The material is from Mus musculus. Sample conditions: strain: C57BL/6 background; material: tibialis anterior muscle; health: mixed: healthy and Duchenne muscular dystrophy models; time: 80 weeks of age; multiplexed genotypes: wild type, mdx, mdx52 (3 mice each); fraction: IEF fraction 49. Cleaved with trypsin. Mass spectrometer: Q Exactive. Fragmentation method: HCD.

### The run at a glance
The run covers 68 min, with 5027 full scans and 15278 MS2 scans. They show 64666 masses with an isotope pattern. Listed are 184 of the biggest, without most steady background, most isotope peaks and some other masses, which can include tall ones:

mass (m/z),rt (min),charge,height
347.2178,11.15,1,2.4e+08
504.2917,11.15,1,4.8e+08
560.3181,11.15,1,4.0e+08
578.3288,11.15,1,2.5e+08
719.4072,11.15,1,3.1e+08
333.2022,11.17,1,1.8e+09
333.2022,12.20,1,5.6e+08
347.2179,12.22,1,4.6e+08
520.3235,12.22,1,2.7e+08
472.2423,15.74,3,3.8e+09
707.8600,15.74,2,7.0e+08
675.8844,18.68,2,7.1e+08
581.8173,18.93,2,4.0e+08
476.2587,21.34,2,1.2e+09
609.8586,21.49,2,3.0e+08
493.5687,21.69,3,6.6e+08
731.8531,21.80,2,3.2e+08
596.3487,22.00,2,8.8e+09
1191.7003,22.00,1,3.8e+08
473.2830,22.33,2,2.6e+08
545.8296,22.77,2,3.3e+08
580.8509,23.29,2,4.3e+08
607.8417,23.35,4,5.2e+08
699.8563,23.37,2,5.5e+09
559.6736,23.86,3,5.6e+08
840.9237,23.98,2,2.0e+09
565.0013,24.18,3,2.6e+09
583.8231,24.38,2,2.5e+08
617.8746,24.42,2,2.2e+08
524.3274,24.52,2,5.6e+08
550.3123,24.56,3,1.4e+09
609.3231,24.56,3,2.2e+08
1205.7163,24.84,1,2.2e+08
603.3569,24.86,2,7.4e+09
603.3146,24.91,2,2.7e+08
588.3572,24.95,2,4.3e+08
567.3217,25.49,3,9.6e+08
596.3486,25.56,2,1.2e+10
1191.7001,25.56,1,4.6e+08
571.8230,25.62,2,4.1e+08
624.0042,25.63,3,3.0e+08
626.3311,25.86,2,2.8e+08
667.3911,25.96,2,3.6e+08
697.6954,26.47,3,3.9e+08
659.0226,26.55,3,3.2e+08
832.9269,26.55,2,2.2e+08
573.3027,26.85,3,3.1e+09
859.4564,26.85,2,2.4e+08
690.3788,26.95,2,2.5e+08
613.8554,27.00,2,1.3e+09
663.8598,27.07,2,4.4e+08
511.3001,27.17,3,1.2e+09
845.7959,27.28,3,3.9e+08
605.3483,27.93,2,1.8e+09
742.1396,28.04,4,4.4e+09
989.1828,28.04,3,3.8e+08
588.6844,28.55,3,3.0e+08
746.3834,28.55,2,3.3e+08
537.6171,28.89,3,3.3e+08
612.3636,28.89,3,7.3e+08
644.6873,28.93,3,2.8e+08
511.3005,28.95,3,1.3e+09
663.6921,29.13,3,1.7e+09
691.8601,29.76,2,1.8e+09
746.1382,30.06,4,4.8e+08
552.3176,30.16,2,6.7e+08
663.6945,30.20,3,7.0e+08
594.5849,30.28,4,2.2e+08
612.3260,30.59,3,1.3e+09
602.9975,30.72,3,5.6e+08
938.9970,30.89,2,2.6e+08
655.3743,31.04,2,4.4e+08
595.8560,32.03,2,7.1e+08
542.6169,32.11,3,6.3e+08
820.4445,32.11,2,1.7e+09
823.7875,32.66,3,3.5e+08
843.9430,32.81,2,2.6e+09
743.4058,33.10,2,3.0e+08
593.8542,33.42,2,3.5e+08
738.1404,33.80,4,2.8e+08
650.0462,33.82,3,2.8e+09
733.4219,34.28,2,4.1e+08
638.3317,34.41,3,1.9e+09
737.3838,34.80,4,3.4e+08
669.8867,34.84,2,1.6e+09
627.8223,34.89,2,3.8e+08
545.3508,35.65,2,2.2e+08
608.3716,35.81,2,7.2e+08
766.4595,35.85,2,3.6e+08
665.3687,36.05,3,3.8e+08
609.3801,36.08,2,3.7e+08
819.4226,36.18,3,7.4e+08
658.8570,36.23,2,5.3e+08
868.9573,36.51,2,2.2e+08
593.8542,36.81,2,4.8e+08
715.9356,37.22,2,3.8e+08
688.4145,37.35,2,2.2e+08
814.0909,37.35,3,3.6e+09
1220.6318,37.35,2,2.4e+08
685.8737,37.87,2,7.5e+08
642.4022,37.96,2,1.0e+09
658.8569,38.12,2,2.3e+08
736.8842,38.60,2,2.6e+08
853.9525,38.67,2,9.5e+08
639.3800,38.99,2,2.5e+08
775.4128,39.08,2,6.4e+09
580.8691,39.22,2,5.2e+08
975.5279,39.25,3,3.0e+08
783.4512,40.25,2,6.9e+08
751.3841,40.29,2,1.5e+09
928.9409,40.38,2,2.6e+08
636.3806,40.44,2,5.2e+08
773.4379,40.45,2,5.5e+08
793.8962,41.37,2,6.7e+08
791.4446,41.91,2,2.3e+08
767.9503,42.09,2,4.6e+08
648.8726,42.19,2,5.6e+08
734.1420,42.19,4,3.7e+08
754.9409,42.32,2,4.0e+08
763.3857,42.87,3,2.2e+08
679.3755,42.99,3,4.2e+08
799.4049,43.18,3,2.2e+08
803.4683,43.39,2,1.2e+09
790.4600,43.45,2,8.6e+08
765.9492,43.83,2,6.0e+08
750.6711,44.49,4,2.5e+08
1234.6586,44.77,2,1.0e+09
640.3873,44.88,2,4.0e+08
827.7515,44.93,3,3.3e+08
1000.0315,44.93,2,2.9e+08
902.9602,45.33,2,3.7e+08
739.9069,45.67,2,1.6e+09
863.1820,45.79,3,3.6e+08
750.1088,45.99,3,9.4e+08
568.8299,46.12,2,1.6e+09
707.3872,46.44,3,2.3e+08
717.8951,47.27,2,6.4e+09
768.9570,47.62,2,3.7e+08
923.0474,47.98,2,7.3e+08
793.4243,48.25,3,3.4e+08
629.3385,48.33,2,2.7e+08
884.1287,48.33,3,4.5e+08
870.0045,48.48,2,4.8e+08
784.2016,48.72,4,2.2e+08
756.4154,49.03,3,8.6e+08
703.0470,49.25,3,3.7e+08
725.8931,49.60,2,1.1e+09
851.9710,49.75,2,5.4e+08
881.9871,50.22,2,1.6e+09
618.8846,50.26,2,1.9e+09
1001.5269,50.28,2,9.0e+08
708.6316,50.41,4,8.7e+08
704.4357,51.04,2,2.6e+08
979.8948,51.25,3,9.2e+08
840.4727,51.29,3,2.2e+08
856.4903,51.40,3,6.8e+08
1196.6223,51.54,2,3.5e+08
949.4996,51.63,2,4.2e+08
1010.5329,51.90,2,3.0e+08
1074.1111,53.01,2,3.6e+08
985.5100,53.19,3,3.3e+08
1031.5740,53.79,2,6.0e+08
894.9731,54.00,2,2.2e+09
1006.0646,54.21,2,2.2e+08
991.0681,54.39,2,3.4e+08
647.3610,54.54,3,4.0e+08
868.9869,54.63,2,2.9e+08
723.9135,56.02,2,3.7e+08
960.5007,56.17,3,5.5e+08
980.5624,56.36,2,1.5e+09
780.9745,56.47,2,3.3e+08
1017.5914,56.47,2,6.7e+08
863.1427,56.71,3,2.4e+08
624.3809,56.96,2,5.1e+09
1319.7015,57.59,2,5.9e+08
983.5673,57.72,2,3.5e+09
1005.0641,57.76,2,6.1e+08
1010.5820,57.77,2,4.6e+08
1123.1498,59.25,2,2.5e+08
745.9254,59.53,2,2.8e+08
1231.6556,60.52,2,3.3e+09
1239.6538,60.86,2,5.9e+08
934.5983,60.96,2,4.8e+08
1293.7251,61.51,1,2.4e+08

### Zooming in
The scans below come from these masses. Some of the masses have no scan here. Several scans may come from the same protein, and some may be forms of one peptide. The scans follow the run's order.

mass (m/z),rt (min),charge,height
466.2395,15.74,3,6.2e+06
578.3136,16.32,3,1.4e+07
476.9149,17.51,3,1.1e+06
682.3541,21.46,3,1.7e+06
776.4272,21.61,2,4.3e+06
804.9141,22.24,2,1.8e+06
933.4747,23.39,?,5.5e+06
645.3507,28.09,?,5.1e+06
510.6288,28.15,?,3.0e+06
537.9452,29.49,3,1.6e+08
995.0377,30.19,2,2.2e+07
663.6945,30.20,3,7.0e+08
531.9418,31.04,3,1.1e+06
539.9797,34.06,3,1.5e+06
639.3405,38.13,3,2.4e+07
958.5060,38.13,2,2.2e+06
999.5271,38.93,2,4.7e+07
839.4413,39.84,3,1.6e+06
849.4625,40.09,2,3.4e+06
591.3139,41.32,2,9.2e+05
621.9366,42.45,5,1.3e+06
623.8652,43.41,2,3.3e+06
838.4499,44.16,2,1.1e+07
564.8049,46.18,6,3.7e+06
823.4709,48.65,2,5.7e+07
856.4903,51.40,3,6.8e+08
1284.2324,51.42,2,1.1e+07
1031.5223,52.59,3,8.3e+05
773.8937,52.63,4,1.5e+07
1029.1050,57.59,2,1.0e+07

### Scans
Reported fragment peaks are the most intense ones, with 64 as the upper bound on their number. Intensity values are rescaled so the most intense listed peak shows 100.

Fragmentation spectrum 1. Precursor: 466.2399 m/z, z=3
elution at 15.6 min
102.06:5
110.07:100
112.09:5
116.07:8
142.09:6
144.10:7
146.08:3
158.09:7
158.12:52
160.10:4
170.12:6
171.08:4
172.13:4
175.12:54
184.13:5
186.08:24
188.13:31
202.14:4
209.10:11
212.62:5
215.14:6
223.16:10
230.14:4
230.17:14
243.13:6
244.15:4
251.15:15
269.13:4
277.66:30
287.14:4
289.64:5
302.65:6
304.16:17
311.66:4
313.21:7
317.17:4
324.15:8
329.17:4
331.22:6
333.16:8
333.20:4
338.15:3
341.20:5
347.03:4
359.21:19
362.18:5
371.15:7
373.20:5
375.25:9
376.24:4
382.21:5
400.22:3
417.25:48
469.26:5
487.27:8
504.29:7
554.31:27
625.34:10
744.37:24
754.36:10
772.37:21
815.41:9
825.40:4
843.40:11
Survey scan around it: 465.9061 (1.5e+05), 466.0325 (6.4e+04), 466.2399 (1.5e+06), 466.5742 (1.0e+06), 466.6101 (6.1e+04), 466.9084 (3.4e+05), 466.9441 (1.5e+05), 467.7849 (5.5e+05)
Possible peptides:
* (+229.16)-EQD(-18.01)TSAHLER (confidence 70%)
* (+229.16)-EQDTS(-18.01)AHLER (confidence 10%)
Assignments (first sequence): 110.07 -> imm H, 175.12 -> y1, 417.25 -> y3, 277.66 -> y4(2+), 554.31 -> y4, 744.37 -> a5, 772.37 -> b5, 359.21 -> b1, 304.16 -> y2, 251.15 -> internal-HL, 230.17 -> whole tag, 209.10 -> internal-AH, 843.40 -> b6, 625.34 -> y5, 223.16 -> internal-HL-CO, 754.36 -> b5-H2O, 815.41 -> a6, 487.27 -> b2, 158.09 -> y1-NH3, 331.22 -> a1, 243.13 -> internal-LE, 215.14 -> internal-LE-CO, 112.09 -> imm R-NH3, 102.06 -> imm E, 469.26 -> b2-H2O, 287.14 -> y2-NH3, 825.40 -> b6-H2O, 400.22 -> y3-NH3

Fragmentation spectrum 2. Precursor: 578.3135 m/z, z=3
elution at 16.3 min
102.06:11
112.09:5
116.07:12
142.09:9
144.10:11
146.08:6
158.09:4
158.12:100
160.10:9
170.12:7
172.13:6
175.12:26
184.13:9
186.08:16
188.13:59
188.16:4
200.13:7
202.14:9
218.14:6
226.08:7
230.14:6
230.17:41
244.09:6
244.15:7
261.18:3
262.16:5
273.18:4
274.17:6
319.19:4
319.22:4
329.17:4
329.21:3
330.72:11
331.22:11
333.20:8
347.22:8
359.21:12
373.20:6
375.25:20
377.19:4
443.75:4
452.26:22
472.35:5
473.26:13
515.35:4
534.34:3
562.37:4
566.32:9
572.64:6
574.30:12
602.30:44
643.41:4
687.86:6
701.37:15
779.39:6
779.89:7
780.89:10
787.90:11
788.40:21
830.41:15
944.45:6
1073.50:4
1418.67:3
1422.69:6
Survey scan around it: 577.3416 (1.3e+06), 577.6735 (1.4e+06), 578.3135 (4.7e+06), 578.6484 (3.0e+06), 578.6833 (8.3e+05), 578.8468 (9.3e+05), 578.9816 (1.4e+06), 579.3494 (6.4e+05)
Possible peptides:
* (+229.16)-ENEVENEQK(+229.16)R (confidence 99%)
Assignments: 602.30 -> b3, 230.17 -> whole tag, 175.12 -> y1, 452.26 -> y5(2+), 701.37 -> b4, 830.41 -> b5, 473.26 -> b2, 574.30 -> a3, 359.21 -> b1, 331.22 -> a1, 102.06 -> imm E, 330.72 -> y3(2+), 566.32 -> y7(2+), 687.86 -> y9(2+), 572.64 -> precursor-NH3(3+), 944.45 -> b6, 112.09 -> imm R-NH3, 515.35 -> y2-NH3, 443.75 -> y5-NH3(2+), 1073.50 -> b7, 158.09 -> y1-NH3, 643.41 -> y3-NH3

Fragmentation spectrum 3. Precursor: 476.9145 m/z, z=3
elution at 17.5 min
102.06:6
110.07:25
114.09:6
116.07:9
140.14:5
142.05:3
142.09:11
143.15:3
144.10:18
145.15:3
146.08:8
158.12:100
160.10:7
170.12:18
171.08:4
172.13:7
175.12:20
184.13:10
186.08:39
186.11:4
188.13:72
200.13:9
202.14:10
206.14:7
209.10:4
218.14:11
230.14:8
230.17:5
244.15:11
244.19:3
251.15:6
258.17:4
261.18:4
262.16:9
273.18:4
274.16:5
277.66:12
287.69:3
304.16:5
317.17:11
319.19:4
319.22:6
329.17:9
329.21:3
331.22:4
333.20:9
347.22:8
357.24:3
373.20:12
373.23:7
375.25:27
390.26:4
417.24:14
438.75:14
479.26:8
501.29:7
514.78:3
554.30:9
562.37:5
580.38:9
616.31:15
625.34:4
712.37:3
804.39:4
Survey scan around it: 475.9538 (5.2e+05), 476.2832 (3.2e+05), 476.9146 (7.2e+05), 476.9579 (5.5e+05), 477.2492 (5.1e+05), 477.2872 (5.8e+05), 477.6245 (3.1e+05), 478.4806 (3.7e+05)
Possible peptides:
* (+229.16)-E(+14.02)QDTSAHLER (confidence 90%)
Assignments: 110.07 -> imm H, 175.12 -> y1, 616.31 -> b3, 417.24 -> y3, 277.66 -> y4(2+), 554.30 -> y4, 501.29 -> b2, 373.23 -> b1, 102.06 -> imm E, 304.16 -> y2, 230.17 -> whole tag, 625.34 -> y5, 804.39 -> b5, 712.37 -> y6

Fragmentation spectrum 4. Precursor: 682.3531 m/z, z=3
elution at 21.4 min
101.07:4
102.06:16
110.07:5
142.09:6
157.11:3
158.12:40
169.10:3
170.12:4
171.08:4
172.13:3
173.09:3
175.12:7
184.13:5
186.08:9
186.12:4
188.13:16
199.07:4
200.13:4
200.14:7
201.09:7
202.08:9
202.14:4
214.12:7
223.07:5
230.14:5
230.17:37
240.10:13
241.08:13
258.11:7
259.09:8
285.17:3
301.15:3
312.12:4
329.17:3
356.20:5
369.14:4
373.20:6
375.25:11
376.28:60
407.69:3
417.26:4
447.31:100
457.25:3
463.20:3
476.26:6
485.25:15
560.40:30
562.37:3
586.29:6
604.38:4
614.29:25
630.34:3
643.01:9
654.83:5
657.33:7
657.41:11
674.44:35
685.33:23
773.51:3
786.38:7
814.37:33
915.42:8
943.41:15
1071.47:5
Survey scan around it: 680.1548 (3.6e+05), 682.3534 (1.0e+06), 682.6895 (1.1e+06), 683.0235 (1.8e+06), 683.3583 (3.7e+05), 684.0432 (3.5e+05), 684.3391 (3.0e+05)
Possible peptides:
* RQAEEAEEQSNVNLAK(+229.16) (confidence 99%)
Assignments: 447.31 -> y2, 376.28 -> y1, 230.17 -> whole tag, 674.44 -> y4, 814.37 -> b7, 560.40 -> y3, 614.29 -> b5, 685.33 -> b6, 102.06 -> imm E, 485.25 -> b4, 943.41 -> b8, 240.10 -> internal-EQ-H2O, 241.08 -> internal-EE-H2O, 657.41 -> y4-NH3, 202.08 -> internal-SN, 259.09 -> internal-EE, 915.42 -> a8, 201.09 -> internal-AE, 786.38 -> a7, 214.12 -> internal-NV, 258.11 -> internal-EQ, 657.33 -> a6, 586.29 -> a5, 356.20 -> b3, 1071.47 -> b9, 186.12 -> internal-NV-CO, 101.07 -> imm Q, 463.20 -> b8-H2O(2+), 773.51 -> y5, 285.17 -> b2, 457.25 -> a4, 173.09 -> internal-AE-CO, 301.15 -> internal-SNV, 407.69 -> b7(2+)

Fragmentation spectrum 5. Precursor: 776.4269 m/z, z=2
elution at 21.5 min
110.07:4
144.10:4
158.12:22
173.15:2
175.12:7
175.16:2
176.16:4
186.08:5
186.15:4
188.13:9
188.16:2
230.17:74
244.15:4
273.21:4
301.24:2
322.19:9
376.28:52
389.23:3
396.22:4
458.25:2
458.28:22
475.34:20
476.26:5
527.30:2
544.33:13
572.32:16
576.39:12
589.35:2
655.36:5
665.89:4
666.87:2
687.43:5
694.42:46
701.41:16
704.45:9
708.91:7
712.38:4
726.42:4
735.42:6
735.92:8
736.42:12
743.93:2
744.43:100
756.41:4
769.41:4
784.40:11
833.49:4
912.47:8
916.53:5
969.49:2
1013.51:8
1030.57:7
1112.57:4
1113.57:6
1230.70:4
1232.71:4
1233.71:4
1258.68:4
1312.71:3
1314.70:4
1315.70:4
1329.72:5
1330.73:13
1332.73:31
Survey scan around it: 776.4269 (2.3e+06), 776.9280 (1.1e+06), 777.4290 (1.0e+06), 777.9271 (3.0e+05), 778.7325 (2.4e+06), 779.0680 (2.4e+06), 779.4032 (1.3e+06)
Possible peptides:
* (+229.16)-K(+100.02)NM(+15.99)EQTVK(+229.16) (confidence 90%)
Assignments: 744.43 -> precursor-CH4SO(2+), 230.17 -> whole tag, 376.28 -> y1, 458.28 -> b1, 475.34 -> y2, 572.32 -> b2, 544.33 -> a2, 576.39 -> y3, 784.40 -> b4-CH4SO, 704.45 -> y4, 912.47 -> b5-CH4SO, 1013.51 -> b6-CH4SO, 1030.57 -> y7-CH4SO, 916.53 -> y6-CH4SO, 687.43 -> y4-NH3, 655.36 -> b3-CH4SO, 833.49 -> y5, 1112.57 -> b7-CH4SO

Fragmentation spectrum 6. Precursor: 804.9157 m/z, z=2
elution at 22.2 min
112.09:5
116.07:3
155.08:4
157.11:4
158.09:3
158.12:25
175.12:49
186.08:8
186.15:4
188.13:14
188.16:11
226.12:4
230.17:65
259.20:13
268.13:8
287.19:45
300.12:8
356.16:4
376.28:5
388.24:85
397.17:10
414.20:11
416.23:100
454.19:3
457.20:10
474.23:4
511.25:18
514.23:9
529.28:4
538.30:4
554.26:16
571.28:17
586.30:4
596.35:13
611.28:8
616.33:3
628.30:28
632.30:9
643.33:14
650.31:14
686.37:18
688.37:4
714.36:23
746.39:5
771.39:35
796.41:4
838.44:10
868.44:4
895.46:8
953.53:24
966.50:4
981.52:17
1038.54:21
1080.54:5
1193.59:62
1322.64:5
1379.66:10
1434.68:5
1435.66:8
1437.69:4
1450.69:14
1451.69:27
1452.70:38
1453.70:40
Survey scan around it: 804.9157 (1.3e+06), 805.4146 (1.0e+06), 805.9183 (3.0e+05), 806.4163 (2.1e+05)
Possible peptides:
* (+229.16)-GEP(+15.99)GGAGPIGPP(+15.99)GER (confidence 75%)
Assignments: 416.23 -> b2, 388.24 -> a2, 230.17 -> whole tag, 1193.59 -> y13, 175.12 -> y1, 287.19 -> b1, 771.39 -> b7, 628.30 -> y6, 953.53 -> a9, 714.36 -> b6, 1038.54 -> b10, 686.37 -> a6, 571.28 -> y5, 981.52 -> b9, 554.26 -> y5-NH3, 643.33 -> b5, 259.20 -> a1, 397.17 -> internal-PP(+15.99)GE, 838.44 -> y8, 457.20 -> y4-NH3, 300.12 -> internal-EP(+15.99)G, 611.28 -> y6-NH3, 895.46 -> y9, 268.13 -> internal-GPP(+15.99), 1080.54 -> y12, 112.09 -> imm R-NH3, 1322.64 -> y14, 868.44 -> b8, 155.08 -> internal-GP, 226.12 -> internal-AGP, 529.28 -> b3, 474.23 -> y4, 586.30 -> b4, 966.50 -> y10, 157.11 -> y1-H2O, 356.16 -> internal-P(+15.99)GGAG, 158.09 -> y1-NH3

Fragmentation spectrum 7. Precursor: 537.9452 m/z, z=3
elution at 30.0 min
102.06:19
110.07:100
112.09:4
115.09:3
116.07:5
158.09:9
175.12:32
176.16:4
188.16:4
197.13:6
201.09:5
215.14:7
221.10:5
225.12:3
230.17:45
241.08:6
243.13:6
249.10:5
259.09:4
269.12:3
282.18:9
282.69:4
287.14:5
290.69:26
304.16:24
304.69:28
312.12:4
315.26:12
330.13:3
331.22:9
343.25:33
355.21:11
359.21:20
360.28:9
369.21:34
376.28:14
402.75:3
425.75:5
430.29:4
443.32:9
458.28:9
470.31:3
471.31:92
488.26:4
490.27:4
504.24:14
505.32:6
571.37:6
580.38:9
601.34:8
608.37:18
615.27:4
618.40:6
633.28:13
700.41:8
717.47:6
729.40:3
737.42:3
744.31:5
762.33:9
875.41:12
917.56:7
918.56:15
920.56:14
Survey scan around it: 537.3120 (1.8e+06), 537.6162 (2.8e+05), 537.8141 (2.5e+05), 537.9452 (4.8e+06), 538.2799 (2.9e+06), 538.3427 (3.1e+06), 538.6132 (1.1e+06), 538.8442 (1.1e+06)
Possible peptides:
* (+229.16)-IQHELEEAEER (confidence 50%)
* (+229.16)-LQHELEEAEER (confidence 50%)
Assignments (first sequence): 110.07 -> imm H, 471.31 -> b2, 230.17 -> whole tag, 369.21 -> b4(2+), 343.25 -> b1, 175.12 -> y1, 304.69 -> b3(2+), 304.16 -> y2, 102.06 -> imm E, 608.37 -> b3, 504.24 -> y4, 633.28 -> y5, 315.26 -> a1, 875.41 -> y7, 158.09 -> y1-NH3, 580.38 -> a3, 762.33 -> y6, 443.32 -> a2, 215.14 -> internal-EL-CO, 243.13 -> internal-EL, 241.08 -> internal-EE-H2O, 425.75 -> b5(2+), 744.31 -> y6-H2O, 287.14 -> y2-NH3, 201.09 -> internal-EA, 312.12 -> internal-EEA-H2O, 112.09 -> imm R-NH3, 259.09 -> internal-EE, 615.27 -> y5-H2O, 490.27 -> b6(2+), 737.42 -> b4, 330.13 -> internal-EEA, 225.12 -> internal-EL-H2O

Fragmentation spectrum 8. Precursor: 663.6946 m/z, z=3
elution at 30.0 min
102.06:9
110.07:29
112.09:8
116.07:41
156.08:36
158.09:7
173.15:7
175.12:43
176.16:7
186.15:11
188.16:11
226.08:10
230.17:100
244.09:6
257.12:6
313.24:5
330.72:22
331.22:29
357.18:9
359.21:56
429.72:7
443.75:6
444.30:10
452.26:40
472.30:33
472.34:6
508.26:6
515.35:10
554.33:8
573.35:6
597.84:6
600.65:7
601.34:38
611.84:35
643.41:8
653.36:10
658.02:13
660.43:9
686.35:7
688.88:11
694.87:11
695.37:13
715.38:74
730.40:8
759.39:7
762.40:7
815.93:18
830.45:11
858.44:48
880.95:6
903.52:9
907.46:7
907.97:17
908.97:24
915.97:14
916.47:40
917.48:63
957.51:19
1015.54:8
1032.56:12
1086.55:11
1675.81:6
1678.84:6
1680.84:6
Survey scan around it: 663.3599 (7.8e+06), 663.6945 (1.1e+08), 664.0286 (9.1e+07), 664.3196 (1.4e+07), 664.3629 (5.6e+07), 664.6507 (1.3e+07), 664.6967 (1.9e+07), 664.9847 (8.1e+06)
Compared with scan 2, the neutral mass is about 256.14 Da heavier. The peaks in common include that scan's b1, y1, y3(2+) and y5(2+). Moved by the same mass, divided by the ion's charge: that scan's b3 to 858.44 (b5 here), b4 to 957.51 (b6 here), b5 to 1086.55 (b7 here), y9(2+) to 815.93 (y11(2+) here).
Possible peptides:
* (+229.16)-ELENE(+14.02)VENEQK(+229.16)R (confidence 90%)
Assignments: 230.17 -> whole tag, 715.38 -> b4, 359.21 -> b1, 858.44 -> b5, 175.12 -> y1, 452.26 -> y5(2+), 601.34 -> b3, 472.30 -> b2, 331.22 -> a1, 330.72 -> y3(2+), 957.51 -> b6, 815.93 -> y11(2+), 658.02 -> precursor-NH3(3+), 695.37 -> y9(2+) iso1, 1032.56 -> y6, 830.45 -> a5, 694.87 -> y9(2+), 1086.55 -> b7, 444.30 -> a2, 226.08 -> internal-EN-H2O, 515.35 -> y2-NH3, 102.06 -> imm E, 357.18 -> internal-LEN, 660.43 -> y3, 903.52 -> y5, 1015.54 -> y6-NH3, 643.41 -> y3-NH3, 112.09 -> imm R-NH3, 686.35 -> y9-NH3(2+), 759.39 -> y10(2+), 158.09 -> y1-NH3, 244.09 -> internal-EN, 573.35 -> a3, 443.75 -> y5-NH3(2+)

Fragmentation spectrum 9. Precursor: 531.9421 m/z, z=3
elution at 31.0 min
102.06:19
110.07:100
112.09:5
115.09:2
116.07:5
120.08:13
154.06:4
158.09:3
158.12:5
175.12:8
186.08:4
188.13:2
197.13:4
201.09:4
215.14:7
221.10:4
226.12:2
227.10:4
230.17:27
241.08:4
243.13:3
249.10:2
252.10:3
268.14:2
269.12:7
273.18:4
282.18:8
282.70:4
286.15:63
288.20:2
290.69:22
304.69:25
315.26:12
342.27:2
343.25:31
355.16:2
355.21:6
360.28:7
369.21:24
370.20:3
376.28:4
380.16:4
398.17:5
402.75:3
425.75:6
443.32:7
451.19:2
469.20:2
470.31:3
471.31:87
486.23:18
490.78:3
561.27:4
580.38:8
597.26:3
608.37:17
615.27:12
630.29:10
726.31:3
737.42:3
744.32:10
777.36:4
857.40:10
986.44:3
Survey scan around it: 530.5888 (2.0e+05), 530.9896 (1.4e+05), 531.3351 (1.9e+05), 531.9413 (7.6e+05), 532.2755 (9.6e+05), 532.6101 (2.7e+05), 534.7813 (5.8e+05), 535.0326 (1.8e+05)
Possible peptides:
* (+229.16)-IQHELEEAEE(-18.01)R (confidence 45%)
* (+229.16)-LQHELEEAEE(-18.01)R (confidence 45%)
Assignments (first sequence): 110.07 -> imm H, 471.31 -> b2, 286.15 -> y2, 343.25 -> b1, 230.17 -> whole tag, 304.69 -> b3(2+), 369.21 -> b4(2+), 102.06 -> imm E, 486.23 -> y4, 608.37 -> b3, 315.26 -> a1, 615.27 -> y5, 857.40 -> y7, 744.32 -> y6, 580.38 -> a3, 175.12 -> y1, 443.32 -> a2, 215.14 -> internal-EL-CO, 269.12 -> y2-NH3, 425.75 -> b5(2+), 112.09 -> imm R-NH3, 398.17 -> y3-NH3, 241.08 -> internal-EE(-18.01), 201.09 -> internal-EA, 158.09 -> y1-NH3, 737.42 -> b4, 986.44 -> y8, 726.31 -> y6-H2O, 243.13 -> internal-EL, 597.26 -> y5-H2O, 268.14 -> y2-H2O, 469.20 -> y4-NH3

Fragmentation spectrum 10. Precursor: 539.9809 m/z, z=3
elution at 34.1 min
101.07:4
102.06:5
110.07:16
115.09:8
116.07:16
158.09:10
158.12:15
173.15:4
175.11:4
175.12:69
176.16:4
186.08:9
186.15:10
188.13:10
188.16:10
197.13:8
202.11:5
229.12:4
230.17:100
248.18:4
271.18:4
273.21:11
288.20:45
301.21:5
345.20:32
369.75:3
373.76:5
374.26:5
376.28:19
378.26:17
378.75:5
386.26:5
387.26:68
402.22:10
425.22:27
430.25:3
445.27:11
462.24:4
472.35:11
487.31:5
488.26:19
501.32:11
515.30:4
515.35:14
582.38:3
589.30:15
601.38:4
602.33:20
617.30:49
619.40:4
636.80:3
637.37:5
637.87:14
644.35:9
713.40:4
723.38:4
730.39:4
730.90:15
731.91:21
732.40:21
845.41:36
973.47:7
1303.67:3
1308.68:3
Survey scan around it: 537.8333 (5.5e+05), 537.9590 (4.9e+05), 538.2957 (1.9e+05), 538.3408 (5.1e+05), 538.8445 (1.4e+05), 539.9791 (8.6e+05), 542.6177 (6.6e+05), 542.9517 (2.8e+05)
Possible peptides:
* (+229.16)-DE(+14.02)EIDQLK(+229.16)R (confidence 90%)
Assignments: 230.17 -> whole tag, 175.12 -> y1, 387.26 -> y4(2+), 617.30 -> b3, 845.41 -> b5, 345.20 -> b1, 488.26 -> b2, 589.30 -> a3, 515.35 -> y2-NH3, 501.32 -> y6(2+), 158.09 -> y1-NH3, 973.47 -> b6, 378.75 -> y4-NH3(2+), 102.06 -> imm E, 637.37 -> y8(2+), 101.07 -> imm Q, 713.40 -> b8-H2O(2+)

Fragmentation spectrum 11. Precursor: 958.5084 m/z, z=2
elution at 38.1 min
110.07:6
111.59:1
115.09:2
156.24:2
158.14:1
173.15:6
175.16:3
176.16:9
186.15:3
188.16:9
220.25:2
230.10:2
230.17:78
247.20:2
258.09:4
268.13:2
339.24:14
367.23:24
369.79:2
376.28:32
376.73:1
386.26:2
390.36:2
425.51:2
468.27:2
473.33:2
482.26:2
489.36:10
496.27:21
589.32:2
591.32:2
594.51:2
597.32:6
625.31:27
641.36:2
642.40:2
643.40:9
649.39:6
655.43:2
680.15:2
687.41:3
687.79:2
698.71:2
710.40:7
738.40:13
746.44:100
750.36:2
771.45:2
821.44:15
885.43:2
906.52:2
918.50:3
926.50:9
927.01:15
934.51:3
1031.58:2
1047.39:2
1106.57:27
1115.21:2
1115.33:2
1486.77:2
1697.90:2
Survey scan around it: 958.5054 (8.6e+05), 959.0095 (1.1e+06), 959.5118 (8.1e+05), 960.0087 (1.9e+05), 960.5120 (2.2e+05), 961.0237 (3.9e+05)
Possible peptides:
* (+229.16)-HEELM(+15.99)LGDPC(+57.02)LK(+229.16) (confidence 99%)
Assignments: 746.44 -> y4, 230.17 -> whole tag, 376.28 -> y1, 1106.57 -> b8-CH4SO, 625.31 -> b3, 367.23 -> b1, 496.27 -> b2, 927.01 -> precursor-CH4SO(2+) iso1, 821.44 -> b5-CH4SO, 339.24 -> a1, 738.40 -> b4, 489.36 -> y2, 926.50 -> precursor-CH4SO(2+), 710.40 -> a4, 649.39 -> y3, 597.32 -> a3, 110.07 -> imm H, 258.09 -> internal-PC(+57.02), 918.50 -> y6, 468.27 -> a2, 885.43 -> b5, 230.10 -> internal-PC(+57.02)-CO, 1031.58 -> y7

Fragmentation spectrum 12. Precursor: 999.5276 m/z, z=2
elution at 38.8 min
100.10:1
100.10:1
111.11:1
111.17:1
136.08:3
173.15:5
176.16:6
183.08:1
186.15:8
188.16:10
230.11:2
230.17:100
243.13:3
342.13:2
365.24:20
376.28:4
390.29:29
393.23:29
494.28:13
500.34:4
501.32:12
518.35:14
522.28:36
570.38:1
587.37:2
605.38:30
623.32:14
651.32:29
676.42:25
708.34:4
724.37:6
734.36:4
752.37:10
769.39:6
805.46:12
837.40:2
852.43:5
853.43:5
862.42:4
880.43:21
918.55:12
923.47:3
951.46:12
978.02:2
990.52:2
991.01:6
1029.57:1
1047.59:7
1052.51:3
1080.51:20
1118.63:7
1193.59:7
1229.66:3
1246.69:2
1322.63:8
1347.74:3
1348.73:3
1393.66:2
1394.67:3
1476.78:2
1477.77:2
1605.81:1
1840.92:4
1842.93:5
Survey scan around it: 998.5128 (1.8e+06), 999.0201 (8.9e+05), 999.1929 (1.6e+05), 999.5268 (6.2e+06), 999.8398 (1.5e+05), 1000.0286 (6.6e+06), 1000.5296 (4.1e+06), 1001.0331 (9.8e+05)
Possible peptides: no peptide assigned

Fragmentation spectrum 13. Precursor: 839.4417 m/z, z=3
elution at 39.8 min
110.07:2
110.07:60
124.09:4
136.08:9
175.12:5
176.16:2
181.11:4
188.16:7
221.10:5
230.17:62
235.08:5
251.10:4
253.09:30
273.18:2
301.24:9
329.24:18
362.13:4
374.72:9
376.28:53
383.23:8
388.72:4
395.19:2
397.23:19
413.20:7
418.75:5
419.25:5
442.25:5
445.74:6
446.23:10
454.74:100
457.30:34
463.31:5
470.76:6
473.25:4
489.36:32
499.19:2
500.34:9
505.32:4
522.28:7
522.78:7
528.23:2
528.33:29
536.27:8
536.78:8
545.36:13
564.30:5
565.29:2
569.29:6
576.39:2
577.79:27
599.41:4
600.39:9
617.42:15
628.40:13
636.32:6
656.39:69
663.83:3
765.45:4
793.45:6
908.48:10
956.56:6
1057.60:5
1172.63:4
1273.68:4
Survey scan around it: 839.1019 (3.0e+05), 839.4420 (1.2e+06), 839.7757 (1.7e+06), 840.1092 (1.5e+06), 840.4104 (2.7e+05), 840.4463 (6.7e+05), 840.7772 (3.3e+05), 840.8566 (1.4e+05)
Possible peptides:
* (+229.16)-VQAQHDYTATDTD(-18.01)ELQLK(+229.16) (confidence 75%)
* (+229.16)-VQAQHDYTATDTDE(-18.01)LQLK(+229.16) (confidence 10%)
Assignments (first sequence): 454.74 -> b6(2+), 656.39 -> b4, 230.17 -> whole tag, 110.07 -> imm H, 376.28 -> y1, 457.30 -> b2, 489.36 -> y2, 253.09 -> internal-HD, 528.33 -> b3, 577.79 -> b8-H2O(2+), 397.23 -> b5(2+), 329.24 -> b1, 617.42 -> y3, 628.40 -> a4, 908.48 -> b6, 446.23 -> b6-NH3(2+), 301.24 -> a1, 600.39 -> y3-NH3, 136.08 -> imm Y, 500.34 -> a3, 536.78 -> b7(2+) iso1, 536.27 -> b7(2+), 793.45 -> b5, 956.56 -> y6, 445.74 -> b6-H2O(2+), 1057.60 -> y7, 388.72 -> b5-NH3(2+), 1273.68 -> y9, 599.41 -> y3-H2O, 765.45 -> a5, 1172.63 -> y8, 663.83 -> b10-H2O(2+)

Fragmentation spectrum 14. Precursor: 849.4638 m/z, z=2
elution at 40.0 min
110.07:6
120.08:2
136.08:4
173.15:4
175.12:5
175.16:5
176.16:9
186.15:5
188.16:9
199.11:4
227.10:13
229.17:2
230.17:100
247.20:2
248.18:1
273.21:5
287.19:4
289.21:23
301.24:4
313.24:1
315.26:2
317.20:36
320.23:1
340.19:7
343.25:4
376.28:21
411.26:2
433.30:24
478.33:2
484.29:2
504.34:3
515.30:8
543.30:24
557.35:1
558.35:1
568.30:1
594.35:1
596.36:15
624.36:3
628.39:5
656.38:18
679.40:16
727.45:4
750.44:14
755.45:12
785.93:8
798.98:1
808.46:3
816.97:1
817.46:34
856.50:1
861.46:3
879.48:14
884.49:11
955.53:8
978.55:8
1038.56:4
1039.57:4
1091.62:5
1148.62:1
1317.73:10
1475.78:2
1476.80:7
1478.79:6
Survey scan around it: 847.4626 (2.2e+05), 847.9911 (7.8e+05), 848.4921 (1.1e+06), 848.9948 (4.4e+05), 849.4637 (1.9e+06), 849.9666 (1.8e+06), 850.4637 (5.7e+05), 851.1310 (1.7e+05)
Possible peptides:
* (+229.16)-SPELVEAM(+15.99)YGK(+229.16) (confidence 99%)
Assignments: 230.17 -> whole tag, 317.20 -> b1, 817.46 -> precursor-CH4SO(2+), 433.30 -> y2, 543.30 -> b3, 289.21 -> a1, 376.28 -> y1, 656.38 -> b4, 679.40 -> y4-CH4SO, 596.36 -> y3, 750.44 -> y5-CH4SO, 879.48 -> y6-CH4SO, 755.45 -> b5, 884.49 -> b6, 1317.73 -> y10-CH4SO, 955.53 -> b7, 515.30 -> a3, 978.55 -> y7-CH4SO, 340.19 -> internal-PEL, 628.39 -> a4, 1091.62 -> y8-CH4SO, 136.08 -> imm Y, 727.45 -> a5, 1039.57 -> b8-CH4SO iso1, 1038.56 -> b8-CH4SO, 568.30 -> internal-PELVE, 856.50 -> a6

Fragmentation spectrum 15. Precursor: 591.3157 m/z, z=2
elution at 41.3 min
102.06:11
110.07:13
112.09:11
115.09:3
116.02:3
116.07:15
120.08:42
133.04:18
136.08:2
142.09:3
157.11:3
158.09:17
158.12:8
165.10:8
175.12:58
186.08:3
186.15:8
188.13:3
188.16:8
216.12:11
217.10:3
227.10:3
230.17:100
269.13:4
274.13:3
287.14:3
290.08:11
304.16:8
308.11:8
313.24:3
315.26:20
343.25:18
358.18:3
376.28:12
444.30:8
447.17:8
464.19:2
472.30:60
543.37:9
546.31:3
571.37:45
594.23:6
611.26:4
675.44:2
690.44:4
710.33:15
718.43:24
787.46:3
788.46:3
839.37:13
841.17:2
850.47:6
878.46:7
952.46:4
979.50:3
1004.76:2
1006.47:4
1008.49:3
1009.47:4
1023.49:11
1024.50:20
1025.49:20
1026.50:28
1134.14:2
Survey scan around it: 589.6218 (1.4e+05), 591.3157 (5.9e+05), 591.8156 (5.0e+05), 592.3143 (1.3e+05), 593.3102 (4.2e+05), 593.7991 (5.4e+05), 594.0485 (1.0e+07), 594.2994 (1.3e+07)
Possible peptides:
* (+229.16)-IEVFC(+57.02)ER (confidence 99%)
Assignments: 230.17 -> whole tag, 472.30 -> b2, 175.12 -> y1, 571.37 -> b3, 120.08 -> imm F, 718.43 -> b4, 315.26 -> a1, 133.04 -> imm C(cam), 343.25 -> b1, 158.09 -> y1-NH3, 710.33 -> y5, 839.37 -> y6, 290.08 -> internal-C(+57.02)E, 102.06 -> imm E, 112.09 -> imm R-NH3, 543.37 -> a3, 444.30 -> a2, 304.16 -> y2, 447.17 -> y3-NH3, 308.11 -> internal-FC(+57.02), 878.46 -> b5, 850.47 -> a5, 594.23 -> y4-NH3, 611.26 -> y4, 690.44 -> a4, 287.14 -> y2-NH3, 157.11 -> y1-H2O, 464.19 -> y3

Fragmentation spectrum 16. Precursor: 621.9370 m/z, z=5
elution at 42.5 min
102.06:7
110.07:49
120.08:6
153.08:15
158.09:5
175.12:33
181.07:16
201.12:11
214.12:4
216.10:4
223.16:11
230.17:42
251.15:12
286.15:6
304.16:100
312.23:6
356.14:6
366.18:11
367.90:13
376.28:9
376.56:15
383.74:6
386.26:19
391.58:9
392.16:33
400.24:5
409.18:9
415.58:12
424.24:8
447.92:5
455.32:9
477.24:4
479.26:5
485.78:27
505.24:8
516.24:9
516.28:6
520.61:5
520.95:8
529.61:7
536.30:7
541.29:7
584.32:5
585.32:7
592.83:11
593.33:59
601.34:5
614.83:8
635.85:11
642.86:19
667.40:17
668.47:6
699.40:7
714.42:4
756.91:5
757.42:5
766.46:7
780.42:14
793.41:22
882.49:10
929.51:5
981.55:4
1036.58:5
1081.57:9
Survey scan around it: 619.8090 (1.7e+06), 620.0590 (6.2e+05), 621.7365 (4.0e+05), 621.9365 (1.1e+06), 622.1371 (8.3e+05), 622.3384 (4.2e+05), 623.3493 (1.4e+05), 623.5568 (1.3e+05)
Possible peptides:
* (+229.16)-HLDIPK(+100.02)MLDAEDIVNTPK(+229.16)PDER via the M+1 peak (confidence 40%)
Assignments: 304.16 -> y2, 593.33 -> y8(2+), 110.07 -> imm H, 230.17 -> whole tag, 175.12 -> y1, 485.78 -> y6(2+), 642.86 -> y9(2+), 667.40 -> internal-PK(+229.16)PD, 516.24 -> y4, 536.30 -> y7(2+), 699.40 -> y10(2+), 102.06 -> imm E, 286.15 -> y2-H2O, 584.32 -> y8-H2O(2+), 757.42 -> y11(2+) iso1, 158.09 -> y1-NH3, 756.91 -> y11(2+)

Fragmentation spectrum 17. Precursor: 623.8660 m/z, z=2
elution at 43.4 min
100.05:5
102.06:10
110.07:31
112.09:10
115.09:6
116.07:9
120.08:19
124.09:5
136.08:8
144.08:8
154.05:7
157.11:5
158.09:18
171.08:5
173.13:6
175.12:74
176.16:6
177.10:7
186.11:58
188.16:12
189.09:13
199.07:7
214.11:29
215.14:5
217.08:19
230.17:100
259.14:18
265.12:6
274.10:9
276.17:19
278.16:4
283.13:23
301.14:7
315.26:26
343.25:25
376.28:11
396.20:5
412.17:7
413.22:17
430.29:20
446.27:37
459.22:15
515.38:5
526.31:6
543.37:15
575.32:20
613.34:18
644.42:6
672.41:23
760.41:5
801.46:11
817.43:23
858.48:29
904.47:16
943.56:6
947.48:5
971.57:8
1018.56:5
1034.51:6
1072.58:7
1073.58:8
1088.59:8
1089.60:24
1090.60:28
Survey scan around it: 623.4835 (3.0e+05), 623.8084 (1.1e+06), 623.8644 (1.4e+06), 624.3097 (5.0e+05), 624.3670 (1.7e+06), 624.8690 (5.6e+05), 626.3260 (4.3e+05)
Possible peptides:
* (+229.16)-LSLEEGLTR (confidence 99%)
Assignments: 230.17 -> whole tag, 175.12 -> y1, 446.27 -> y4, 858.48 -> b6, 315.26 -> a1, 343.25 -> b1, 672.41 -> b4, 430.29 -> b2, 575.32 -> y5, 276.17 -> y2, 158.09 -> y1-NH3, 259.14 -> y2-NH3, 904.47 -> y8, 543.37 -> b3, 801.46 -> b5, 112.09 -> imm R-NH3, 102.06 -> imm E, 971.57 -> b7, 943.56 -> a7, 644.42 -> a4, 157.11 -> y1-H2O, 515.38 -> a3

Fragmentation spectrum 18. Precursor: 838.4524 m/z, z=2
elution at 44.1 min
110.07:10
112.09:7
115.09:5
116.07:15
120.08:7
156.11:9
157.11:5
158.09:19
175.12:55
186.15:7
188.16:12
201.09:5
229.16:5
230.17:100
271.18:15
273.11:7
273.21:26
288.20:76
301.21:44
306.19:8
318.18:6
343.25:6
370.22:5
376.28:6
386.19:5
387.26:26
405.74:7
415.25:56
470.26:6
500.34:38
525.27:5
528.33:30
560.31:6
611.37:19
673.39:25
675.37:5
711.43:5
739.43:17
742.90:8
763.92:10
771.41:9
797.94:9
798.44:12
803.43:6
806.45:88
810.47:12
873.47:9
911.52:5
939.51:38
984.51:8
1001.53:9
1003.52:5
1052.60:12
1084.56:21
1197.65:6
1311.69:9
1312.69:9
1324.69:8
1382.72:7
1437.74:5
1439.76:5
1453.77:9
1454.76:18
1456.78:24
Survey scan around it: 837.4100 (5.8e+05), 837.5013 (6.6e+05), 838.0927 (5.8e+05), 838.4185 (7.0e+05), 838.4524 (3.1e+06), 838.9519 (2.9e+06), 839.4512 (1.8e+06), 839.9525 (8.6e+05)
Possible peptides:
* (+229.16)-ANLM(+15.99)QAEIE(+14.02)ELR (confidence 45%)
* (+229.16)-ANLM(+15.99)QAEIEE(+14.02)LR (confidence 45%)
Assignments (first sequence): 230.17 -> whole tag, 806.45 -> precursor-CH4SO(2+), 288.20 -> y2, 415.25 -> b2, 175.12 -> y1, 301.21 -> b1, 500.34 -> a3, 939.51 -> b7-CH4SO, 528.33 -> b3, 387.26 -> a2, 273.21 -> a1, 673.39 -> y5, 1084.56 -> y9-CH4SO, 158.09 -> y1-NH3, 611.37 -> b4-CH4SO, 739.43 -> b5-CH4SO, 271.18 -> y2-NH3, 1052.60 -> b8-CH4SO, 810.47 -> b6-CH4SO, 1312.69 -> y11-CH4SO iso1, 1311.69 -> y11-CH4SO, 873.47 -> y7, 1001.53 -> y8, 1324.69 -> b10-CH4SO, 984.51 -> y8-NH3, 273.11 -> internal-E(+14.02)E, 112.09 -> imm R-NH3, 560.31 -> y4, 803.43 -> b5, 1197.65 -> y10-CH4SO, 386.19 -> internal-EIE(+14.02), 1003.52 -> b7, 157.11 -> y1-H2O, 675.37 -> b4, 201.09 -> internal-AE

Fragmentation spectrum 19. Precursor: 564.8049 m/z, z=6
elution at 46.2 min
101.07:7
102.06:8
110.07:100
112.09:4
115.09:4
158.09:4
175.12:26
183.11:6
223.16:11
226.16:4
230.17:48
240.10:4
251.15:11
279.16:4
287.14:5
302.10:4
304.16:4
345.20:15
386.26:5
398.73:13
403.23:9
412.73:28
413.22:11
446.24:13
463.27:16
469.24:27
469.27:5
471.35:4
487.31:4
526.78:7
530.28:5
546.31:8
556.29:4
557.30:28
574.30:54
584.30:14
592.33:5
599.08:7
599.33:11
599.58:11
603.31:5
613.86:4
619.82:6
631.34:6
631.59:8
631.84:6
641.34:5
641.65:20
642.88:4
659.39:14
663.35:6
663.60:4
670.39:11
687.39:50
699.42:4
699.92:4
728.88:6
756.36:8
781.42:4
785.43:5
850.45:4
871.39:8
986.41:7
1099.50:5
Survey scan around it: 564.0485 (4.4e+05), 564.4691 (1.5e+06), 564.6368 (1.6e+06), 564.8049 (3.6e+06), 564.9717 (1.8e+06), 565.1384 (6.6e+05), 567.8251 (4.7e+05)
Possible peptides:
* (+229.16)-DTQLHLDDALRGQDDLK(+229.16)EQLAM(+15.99)VER (confidence 90%)
Assignments: 110.07 -> imm H, 574.30 -> b3, 687.39 -> b4, 230.17 -> whole tag, 412.73 -> b5(2+), 557.30 -> y5-CH4SO, 175.12 -> y1, 641.65 -> b15(3+), 345.20 -> b1, 584.30 -> b8(2+), 659.39 -> a4, 446.24 -> b2, 251.15 -> internal-LH, 670.39 -> y6-CH4SO, 223.16 -> internal-LH-CO, 403.23 -> y3, 102.06 -> imm E, 546.31 -> a3, 526.78 -> b7(2+), 101.07 -> imm Q, 619.82 -> b9(2+), 603.31 -> b14(3+), 469.27 -> b6(2+), 287.14 -> y2-NH3, 158.09 -> y1-NH3, 487.31 -> internal-K(+229.16)E, 304.16 -> y2, 112.09 -> imm R-NH3, 471.35 -> internal-LK(+229.16), 556.29 -> b3-H2O, 302.10 -> internal-DDA

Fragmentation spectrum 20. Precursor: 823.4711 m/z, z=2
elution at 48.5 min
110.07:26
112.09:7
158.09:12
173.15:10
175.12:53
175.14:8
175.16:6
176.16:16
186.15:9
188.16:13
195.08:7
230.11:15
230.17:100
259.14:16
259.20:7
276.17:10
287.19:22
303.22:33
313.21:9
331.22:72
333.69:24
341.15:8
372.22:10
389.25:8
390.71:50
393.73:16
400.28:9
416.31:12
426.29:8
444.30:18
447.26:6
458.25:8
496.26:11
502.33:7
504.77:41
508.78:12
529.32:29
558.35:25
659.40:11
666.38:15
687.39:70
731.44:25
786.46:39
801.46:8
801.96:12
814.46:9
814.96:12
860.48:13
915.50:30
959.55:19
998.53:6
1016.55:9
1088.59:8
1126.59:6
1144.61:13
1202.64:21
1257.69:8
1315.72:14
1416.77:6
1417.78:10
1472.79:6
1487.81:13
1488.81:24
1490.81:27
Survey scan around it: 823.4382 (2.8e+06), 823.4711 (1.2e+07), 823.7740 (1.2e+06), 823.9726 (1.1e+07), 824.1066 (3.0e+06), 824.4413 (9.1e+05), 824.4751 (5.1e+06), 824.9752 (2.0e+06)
Possible peptides:
* (+229.16)-TINEVETQILTR (confidence 99%)
Assignments: 230.17 -> whole tag, 331.22 -> b1, 687.39 -> b4, 175.12 -> y1, 786.46 -> b5, 303.22 -> a1, 915.50 -> b6, 558.35 -> b3, 731.44 -> y6, 1202.64 -> y10, 959.55 -> y8, 444.30 -> b2, 259.14 -> y2-NH3, 230.11 -> internal-TQ, 1315.72 -> y11, 1144.61 -> b8, 860.48 -> y7, 416.31 -> a2, 158.09 -> y1-NH3, 814.96 -> precursor-NH3(2+), 659.40 -> a4, 372.22 -> y3-NH3, 276.17 -> y2, 814.46 -> precursor-H2O(2+), 1016.55 -> b7, 389.25 -> y3, 426.29 -> b2-H2O, 1088.59 -> y9, 1257.69 -> b9, 502.33 -> y4, 112.09 -> imm R-NH3, 1126.59 -> b8-H2O, 998.53 -> b7-H2O

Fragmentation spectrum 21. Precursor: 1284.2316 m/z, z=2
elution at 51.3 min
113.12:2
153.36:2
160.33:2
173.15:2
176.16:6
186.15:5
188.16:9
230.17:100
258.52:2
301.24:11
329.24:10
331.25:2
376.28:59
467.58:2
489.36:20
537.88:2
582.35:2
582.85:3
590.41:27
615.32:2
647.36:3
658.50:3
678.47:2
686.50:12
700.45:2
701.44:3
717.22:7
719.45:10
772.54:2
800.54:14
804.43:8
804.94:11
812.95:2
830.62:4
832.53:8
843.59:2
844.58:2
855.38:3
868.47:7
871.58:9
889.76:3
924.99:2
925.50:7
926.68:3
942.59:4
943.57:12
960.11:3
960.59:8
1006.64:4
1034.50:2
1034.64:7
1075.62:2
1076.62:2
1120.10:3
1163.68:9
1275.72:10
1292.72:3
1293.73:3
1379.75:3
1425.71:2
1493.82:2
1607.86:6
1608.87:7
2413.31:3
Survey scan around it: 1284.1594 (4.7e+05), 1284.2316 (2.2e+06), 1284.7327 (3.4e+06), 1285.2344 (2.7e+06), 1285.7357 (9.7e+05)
Possible peptides:
* (+229.16)-VK(+229.16)NAYEESLDQLETLK(+229.16) (confidence 99%)
Assignments: 230.17 -> whole tag, 376.28 -> y1, 590.41 -> y3, 489.36 -> y2, 800.54 -> b3, 686.50 -> b2, 943.57 -> y6-NH3, 804.94 -> b10(2+) iso1, 301.24 -> a1, 719.45 -> y4, 1275.72 -> y9, 329.24 -> b1, 1163.68 -> b6, 871.58 -> b4, 960.59 -> y6, 804.43 -> b10(2+), 832.53 -> y5, 1608.87 -> b10 iso1, 868.47 -> b11(2+), 1034.64 -> b5, 1607.86 -> b10, 942.59 -> y6-H2O, 1006.64 -> a5, 1293.73 -> b7 iso1, 701.44 -> y4-H2O, 1292.72 -> b7, 658.50 -> a2, 1379.75 -> b8, 1076.62 -> y7 iso1, 772.54 -> a3, 1075.62 -> y7

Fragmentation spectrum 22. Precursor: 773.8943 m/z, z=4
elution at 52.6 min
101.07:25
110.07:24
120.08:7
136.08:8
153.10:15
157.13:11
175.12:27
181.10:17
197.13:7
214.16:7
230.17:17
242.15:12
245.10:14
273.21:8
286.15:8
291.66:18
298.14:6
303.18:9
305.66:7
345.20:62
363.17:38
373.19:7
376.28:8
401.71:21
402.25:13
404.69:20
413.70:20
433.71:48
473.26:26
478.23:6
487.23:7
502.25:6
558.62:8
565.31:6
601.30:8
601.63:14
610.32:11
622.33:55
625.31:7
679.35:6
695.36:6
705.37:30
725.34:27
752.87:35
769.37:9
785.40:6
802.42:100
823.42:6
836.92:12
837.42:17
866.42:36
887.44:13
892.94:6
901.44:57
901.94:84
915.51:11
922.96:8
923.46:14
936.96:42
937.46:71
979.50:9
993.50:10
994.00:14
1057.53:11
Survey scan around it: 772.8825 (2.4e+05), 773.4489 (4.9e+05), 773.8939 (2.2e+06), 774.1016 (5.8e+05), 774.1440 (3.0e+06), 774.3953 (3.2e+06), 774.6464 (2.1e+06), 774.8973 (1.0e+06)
Possible peptides:
* (+229.16)-DQHDTFFLRDPAEALQLPM(+15.99)GYVQR (confidence 99%)
Assignments: 802.42 -> y7-CH4SO, 901.94 -> b13(2+) iso1, 937.46 -> b14(2+) iso1, 345.20 -> b1, 901.44 -> b13(2+), 622.33 -> y5, 433.71 -> y7(2+), 936.96 -> b14(2+), 363.17 -> b4(2+), 866.42 -> y7, 752.87 -> b10(2+), 705.37 -> y6-CH4SO, 175.12 -> y1, 725.34 -> b4, 473.26 -> b2, 101.07 -> imm Q, 110.07 -> imm H, 401.71 -> y7-CH4SO(2+), 404.69 -> b5-H2O(2+), 413.70 -> b5(2+), 837.42 -> b12(2+) iso1, 230.17 -> whole tag, 994.00 -> b15(2+) iso1, 245.10 -> internal-PM(+15.99), 601.63 -> b13(3+) iso1, 402.25 -> y3, 242.15 -> internal-LQ, 836.92 -> b12(2+), 610.32 -> b3, 915.51 -> y8-CH4SO, 1057.53 -> b16(2+), 993.50 -> b15(2+), 979.50 -> y8, 769.37 -> y6, 303.18 -> y2, 136.08 -> imm Y, 286.15 -> y2-NH3, 601.30 -> b13(3+), 120.08 -> imm F, 487.23 -> b6(2+), 305.66 -> b3(2+), 214.16 -> internal-LQ-CO, 478.23 -> b6-H2O(2+), 695.36 -> b9(2+), 502.25 -> b10(3+), 565.31 -> y4, 298.14 -> internal-PAE

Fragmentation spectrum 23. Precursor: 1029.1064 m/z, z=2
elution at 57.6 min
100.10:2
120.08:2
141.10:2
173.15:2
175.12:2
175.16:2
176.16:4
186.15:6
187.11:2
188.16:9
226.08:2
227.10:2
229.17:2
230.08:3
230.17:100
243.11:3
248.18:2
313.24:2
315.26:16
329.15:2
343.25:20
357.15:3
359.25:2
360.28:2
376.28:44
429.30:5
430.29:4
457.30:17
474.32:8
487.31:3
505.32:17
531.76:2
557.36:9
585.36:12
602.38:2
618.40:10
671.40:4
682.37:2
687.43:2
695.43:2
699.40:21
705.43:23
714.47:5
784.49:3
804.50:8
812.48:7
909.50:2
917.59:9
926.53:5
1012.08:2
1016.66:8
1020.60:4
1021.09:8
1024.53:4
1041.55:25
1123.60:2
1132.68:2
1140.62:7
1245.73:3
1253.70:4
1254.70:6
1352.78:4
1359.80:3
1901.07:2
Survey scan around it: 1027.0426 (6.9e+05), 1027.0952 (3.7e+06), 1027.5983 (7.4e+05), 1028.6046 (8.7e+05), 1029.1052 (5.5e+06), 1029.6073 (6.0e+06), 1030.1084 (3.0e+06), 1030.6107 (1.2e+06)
Possible peptides:
* (+229.16)-LNQNLNDVLVSLEK(+229.16) (confidence 99%)
Assignments: 230.17 -> whole tag, 376.28 -> y1, 1041.55 -> b7, 705.43 -> y4, 699.40 -> b4, 343.25 -> b1, 457.30 -> b2, 505.32 -> y2, 315.26 -> a1, 585.36 -> b3, 618.40 -> y3, 917.59 -> y6, 557.36 -> a3, 804.50 -> y5, 1021.09 -> precursor-NH3(2+) iso1, 1016.66 -> y7, 1140.62 -> b8, 812.48 -> b5, 1254.70 -> b9 iso1, 429.30 -> a2, 926.53 -> b6, 1253.70 -> b9, 1352.78 -> b10, 671.40 -> y10-NH3(2+), 1020.60 -> precursor-NH3(2+), 1024.53 -> b7-NH3, 784.49 -> a5, 487.31 -> y2-H2O, 357.15 -> internal-NQN, 243.11 -> internal-NQ, 1245.73 -> y9, 230.08 -> internal-ND, 687.43 -> y4-H2O, 329.15 -> internal-NDV, 909.50 -> b6-NH3, 682.37 -> b4-NH3, 1123.60 -> b8-NH3, 187.11 -> internal-VS, 359.25 -> y1-NH3

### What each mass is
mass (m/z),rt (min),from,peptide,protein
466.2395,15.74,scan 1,(+229.16)-EQD(-18.01)TSAHLER (site uncertain),Myh4 (or a close relative)
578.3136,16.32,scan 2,(+229.16)-ENEVENEQK(+229.16)R,Myh4
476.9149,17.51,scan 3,(+229.16)-E(+14.02)QDTSAHLER,Myh4 (or a close relative)
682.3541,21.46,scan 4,RQAEEAEEQSNVNLAK(+229.16),Myh4 (or a close relative)
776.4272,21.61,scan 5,(+229.16)-K(+100.02)NM(+15.99)EQTVK(+229.16),Myh4 (or a close relative)
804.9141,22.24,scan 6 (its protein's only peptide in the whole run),(+229.16)-GEP(+15.99)GGAGPIGPP(+15.99)GER (uncertain),"Col2a1, if the peptide is right (rests on one peptide)"
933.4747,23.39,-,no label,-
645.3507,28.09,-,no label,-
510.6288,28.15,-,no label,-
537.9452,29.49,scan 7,(+229.16)-IQHELEEAEER (I or L uncertain),Myh4 (or a close relative)
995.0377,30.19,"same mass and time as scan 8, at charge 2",(+229.16)-ELENE(+14.02)VENEQK(+229.16)R,Myh4
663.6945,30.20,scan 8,(+229.16)-ELENE(+14.02)VENEQK(+229.16)R,Myh4
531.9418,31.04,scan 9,(+229.16)-IQHELEEAEE(-18.01)R (I or L uncertain),Myh4 (or a close relative)
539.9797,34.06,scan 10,(+229.16)-DE(+14.02)EIDQLK(+229.16)R,Myh4 (or a close relative)
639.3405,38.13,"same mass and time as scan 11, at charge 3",(+229.16)-HEELM(+15.99)LGDPC(+57.02)LK(+229.16),Eprs1
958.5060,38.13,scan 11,(+229.16)-HEELM(+15.99)LGDPC(+57.02)LK(+229.16),Eprs1
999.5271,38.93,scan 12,no label,-
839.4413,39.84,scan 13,(+229.16)-VQAQHDYTATDTD(-18.01)ELQLK(+229.16) (site uncertain),Bin1
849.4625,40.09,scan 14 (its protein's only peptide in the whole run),(+229.16)-SPELVEAM(+15.99)YGK(+229.16),Atxn10 (rests on one peptide)
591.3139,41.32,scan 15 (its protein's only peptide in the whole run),(+229.16)-IEVFC(+57.02)ER,Ppil3 (rests on one peptide)
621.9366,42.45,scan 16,(+229.16)-HLDIPK(+100.02)MLDAEDIVNTPK(+229.16)PDER via the M+1 peak (only a guess),"Actn2, if the peptide is right"
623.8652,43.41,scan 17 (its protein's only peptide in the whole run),(+229.16)-LSLEEGLTR,Macf1 (rests on one peptide)
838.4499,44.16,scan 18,(+229.16)-ANLM(+15.99)QAEIE(+14.02)ELR (site uncertain),Myh4
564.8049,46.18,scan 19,(+229.16)-DTQLHLDDALRGQDDLK(+229.16)EQLAM(+15.99)VER,Myh4
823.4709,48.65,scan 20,(+229.16)-TINEVETQILTR,Actn2
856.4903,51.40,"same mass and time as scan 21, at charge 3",(+229.16)-VK(+229.16)NAYEESLDQLETLK(+229.16),Myh4
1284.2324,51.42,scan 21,(+229.16)-VK(+229.16)NAYEESLDQLETLK(+229.16),Myh4
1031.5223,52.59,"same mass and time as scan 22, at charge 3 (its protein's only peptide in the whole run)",(+229.16)-DQHDTFFLRDPAEALQLPM(+15.99)GYVQR,Farsa (rests on one peptide)
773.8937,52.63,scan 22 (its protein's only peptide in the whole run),(+229.16)-DQHDTFFLRDPAEALQLPM(+15.99)GYVQR,Farsa (rests on one peptide)
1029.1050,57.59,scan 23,(+229.16)-LNQNLNDVLVSLEK(+229.16),Bin1

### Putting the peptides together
- Scans 1, 2, 3, 4, 5, 7, 8, 9, 10, 18, 19 and 21: 10 peptides of Myosin-4 (Myh4, Q5SX39). These scans cover residues 1488-1503, 1584-1592, 1656-1680, 1682-1693, 1776-1785, 1788-1795, 1825-1836, 1884-1899 and 1903-1913 of its 1939 residues. 5 of the peptides could also come from a close relative.
- Scans 13 and 23: 2 peptides of Myc box-dependent-interacting protein 1 (Bin1, O08539). These scans cover residues 259-272 and 520-537 of its 588 residues.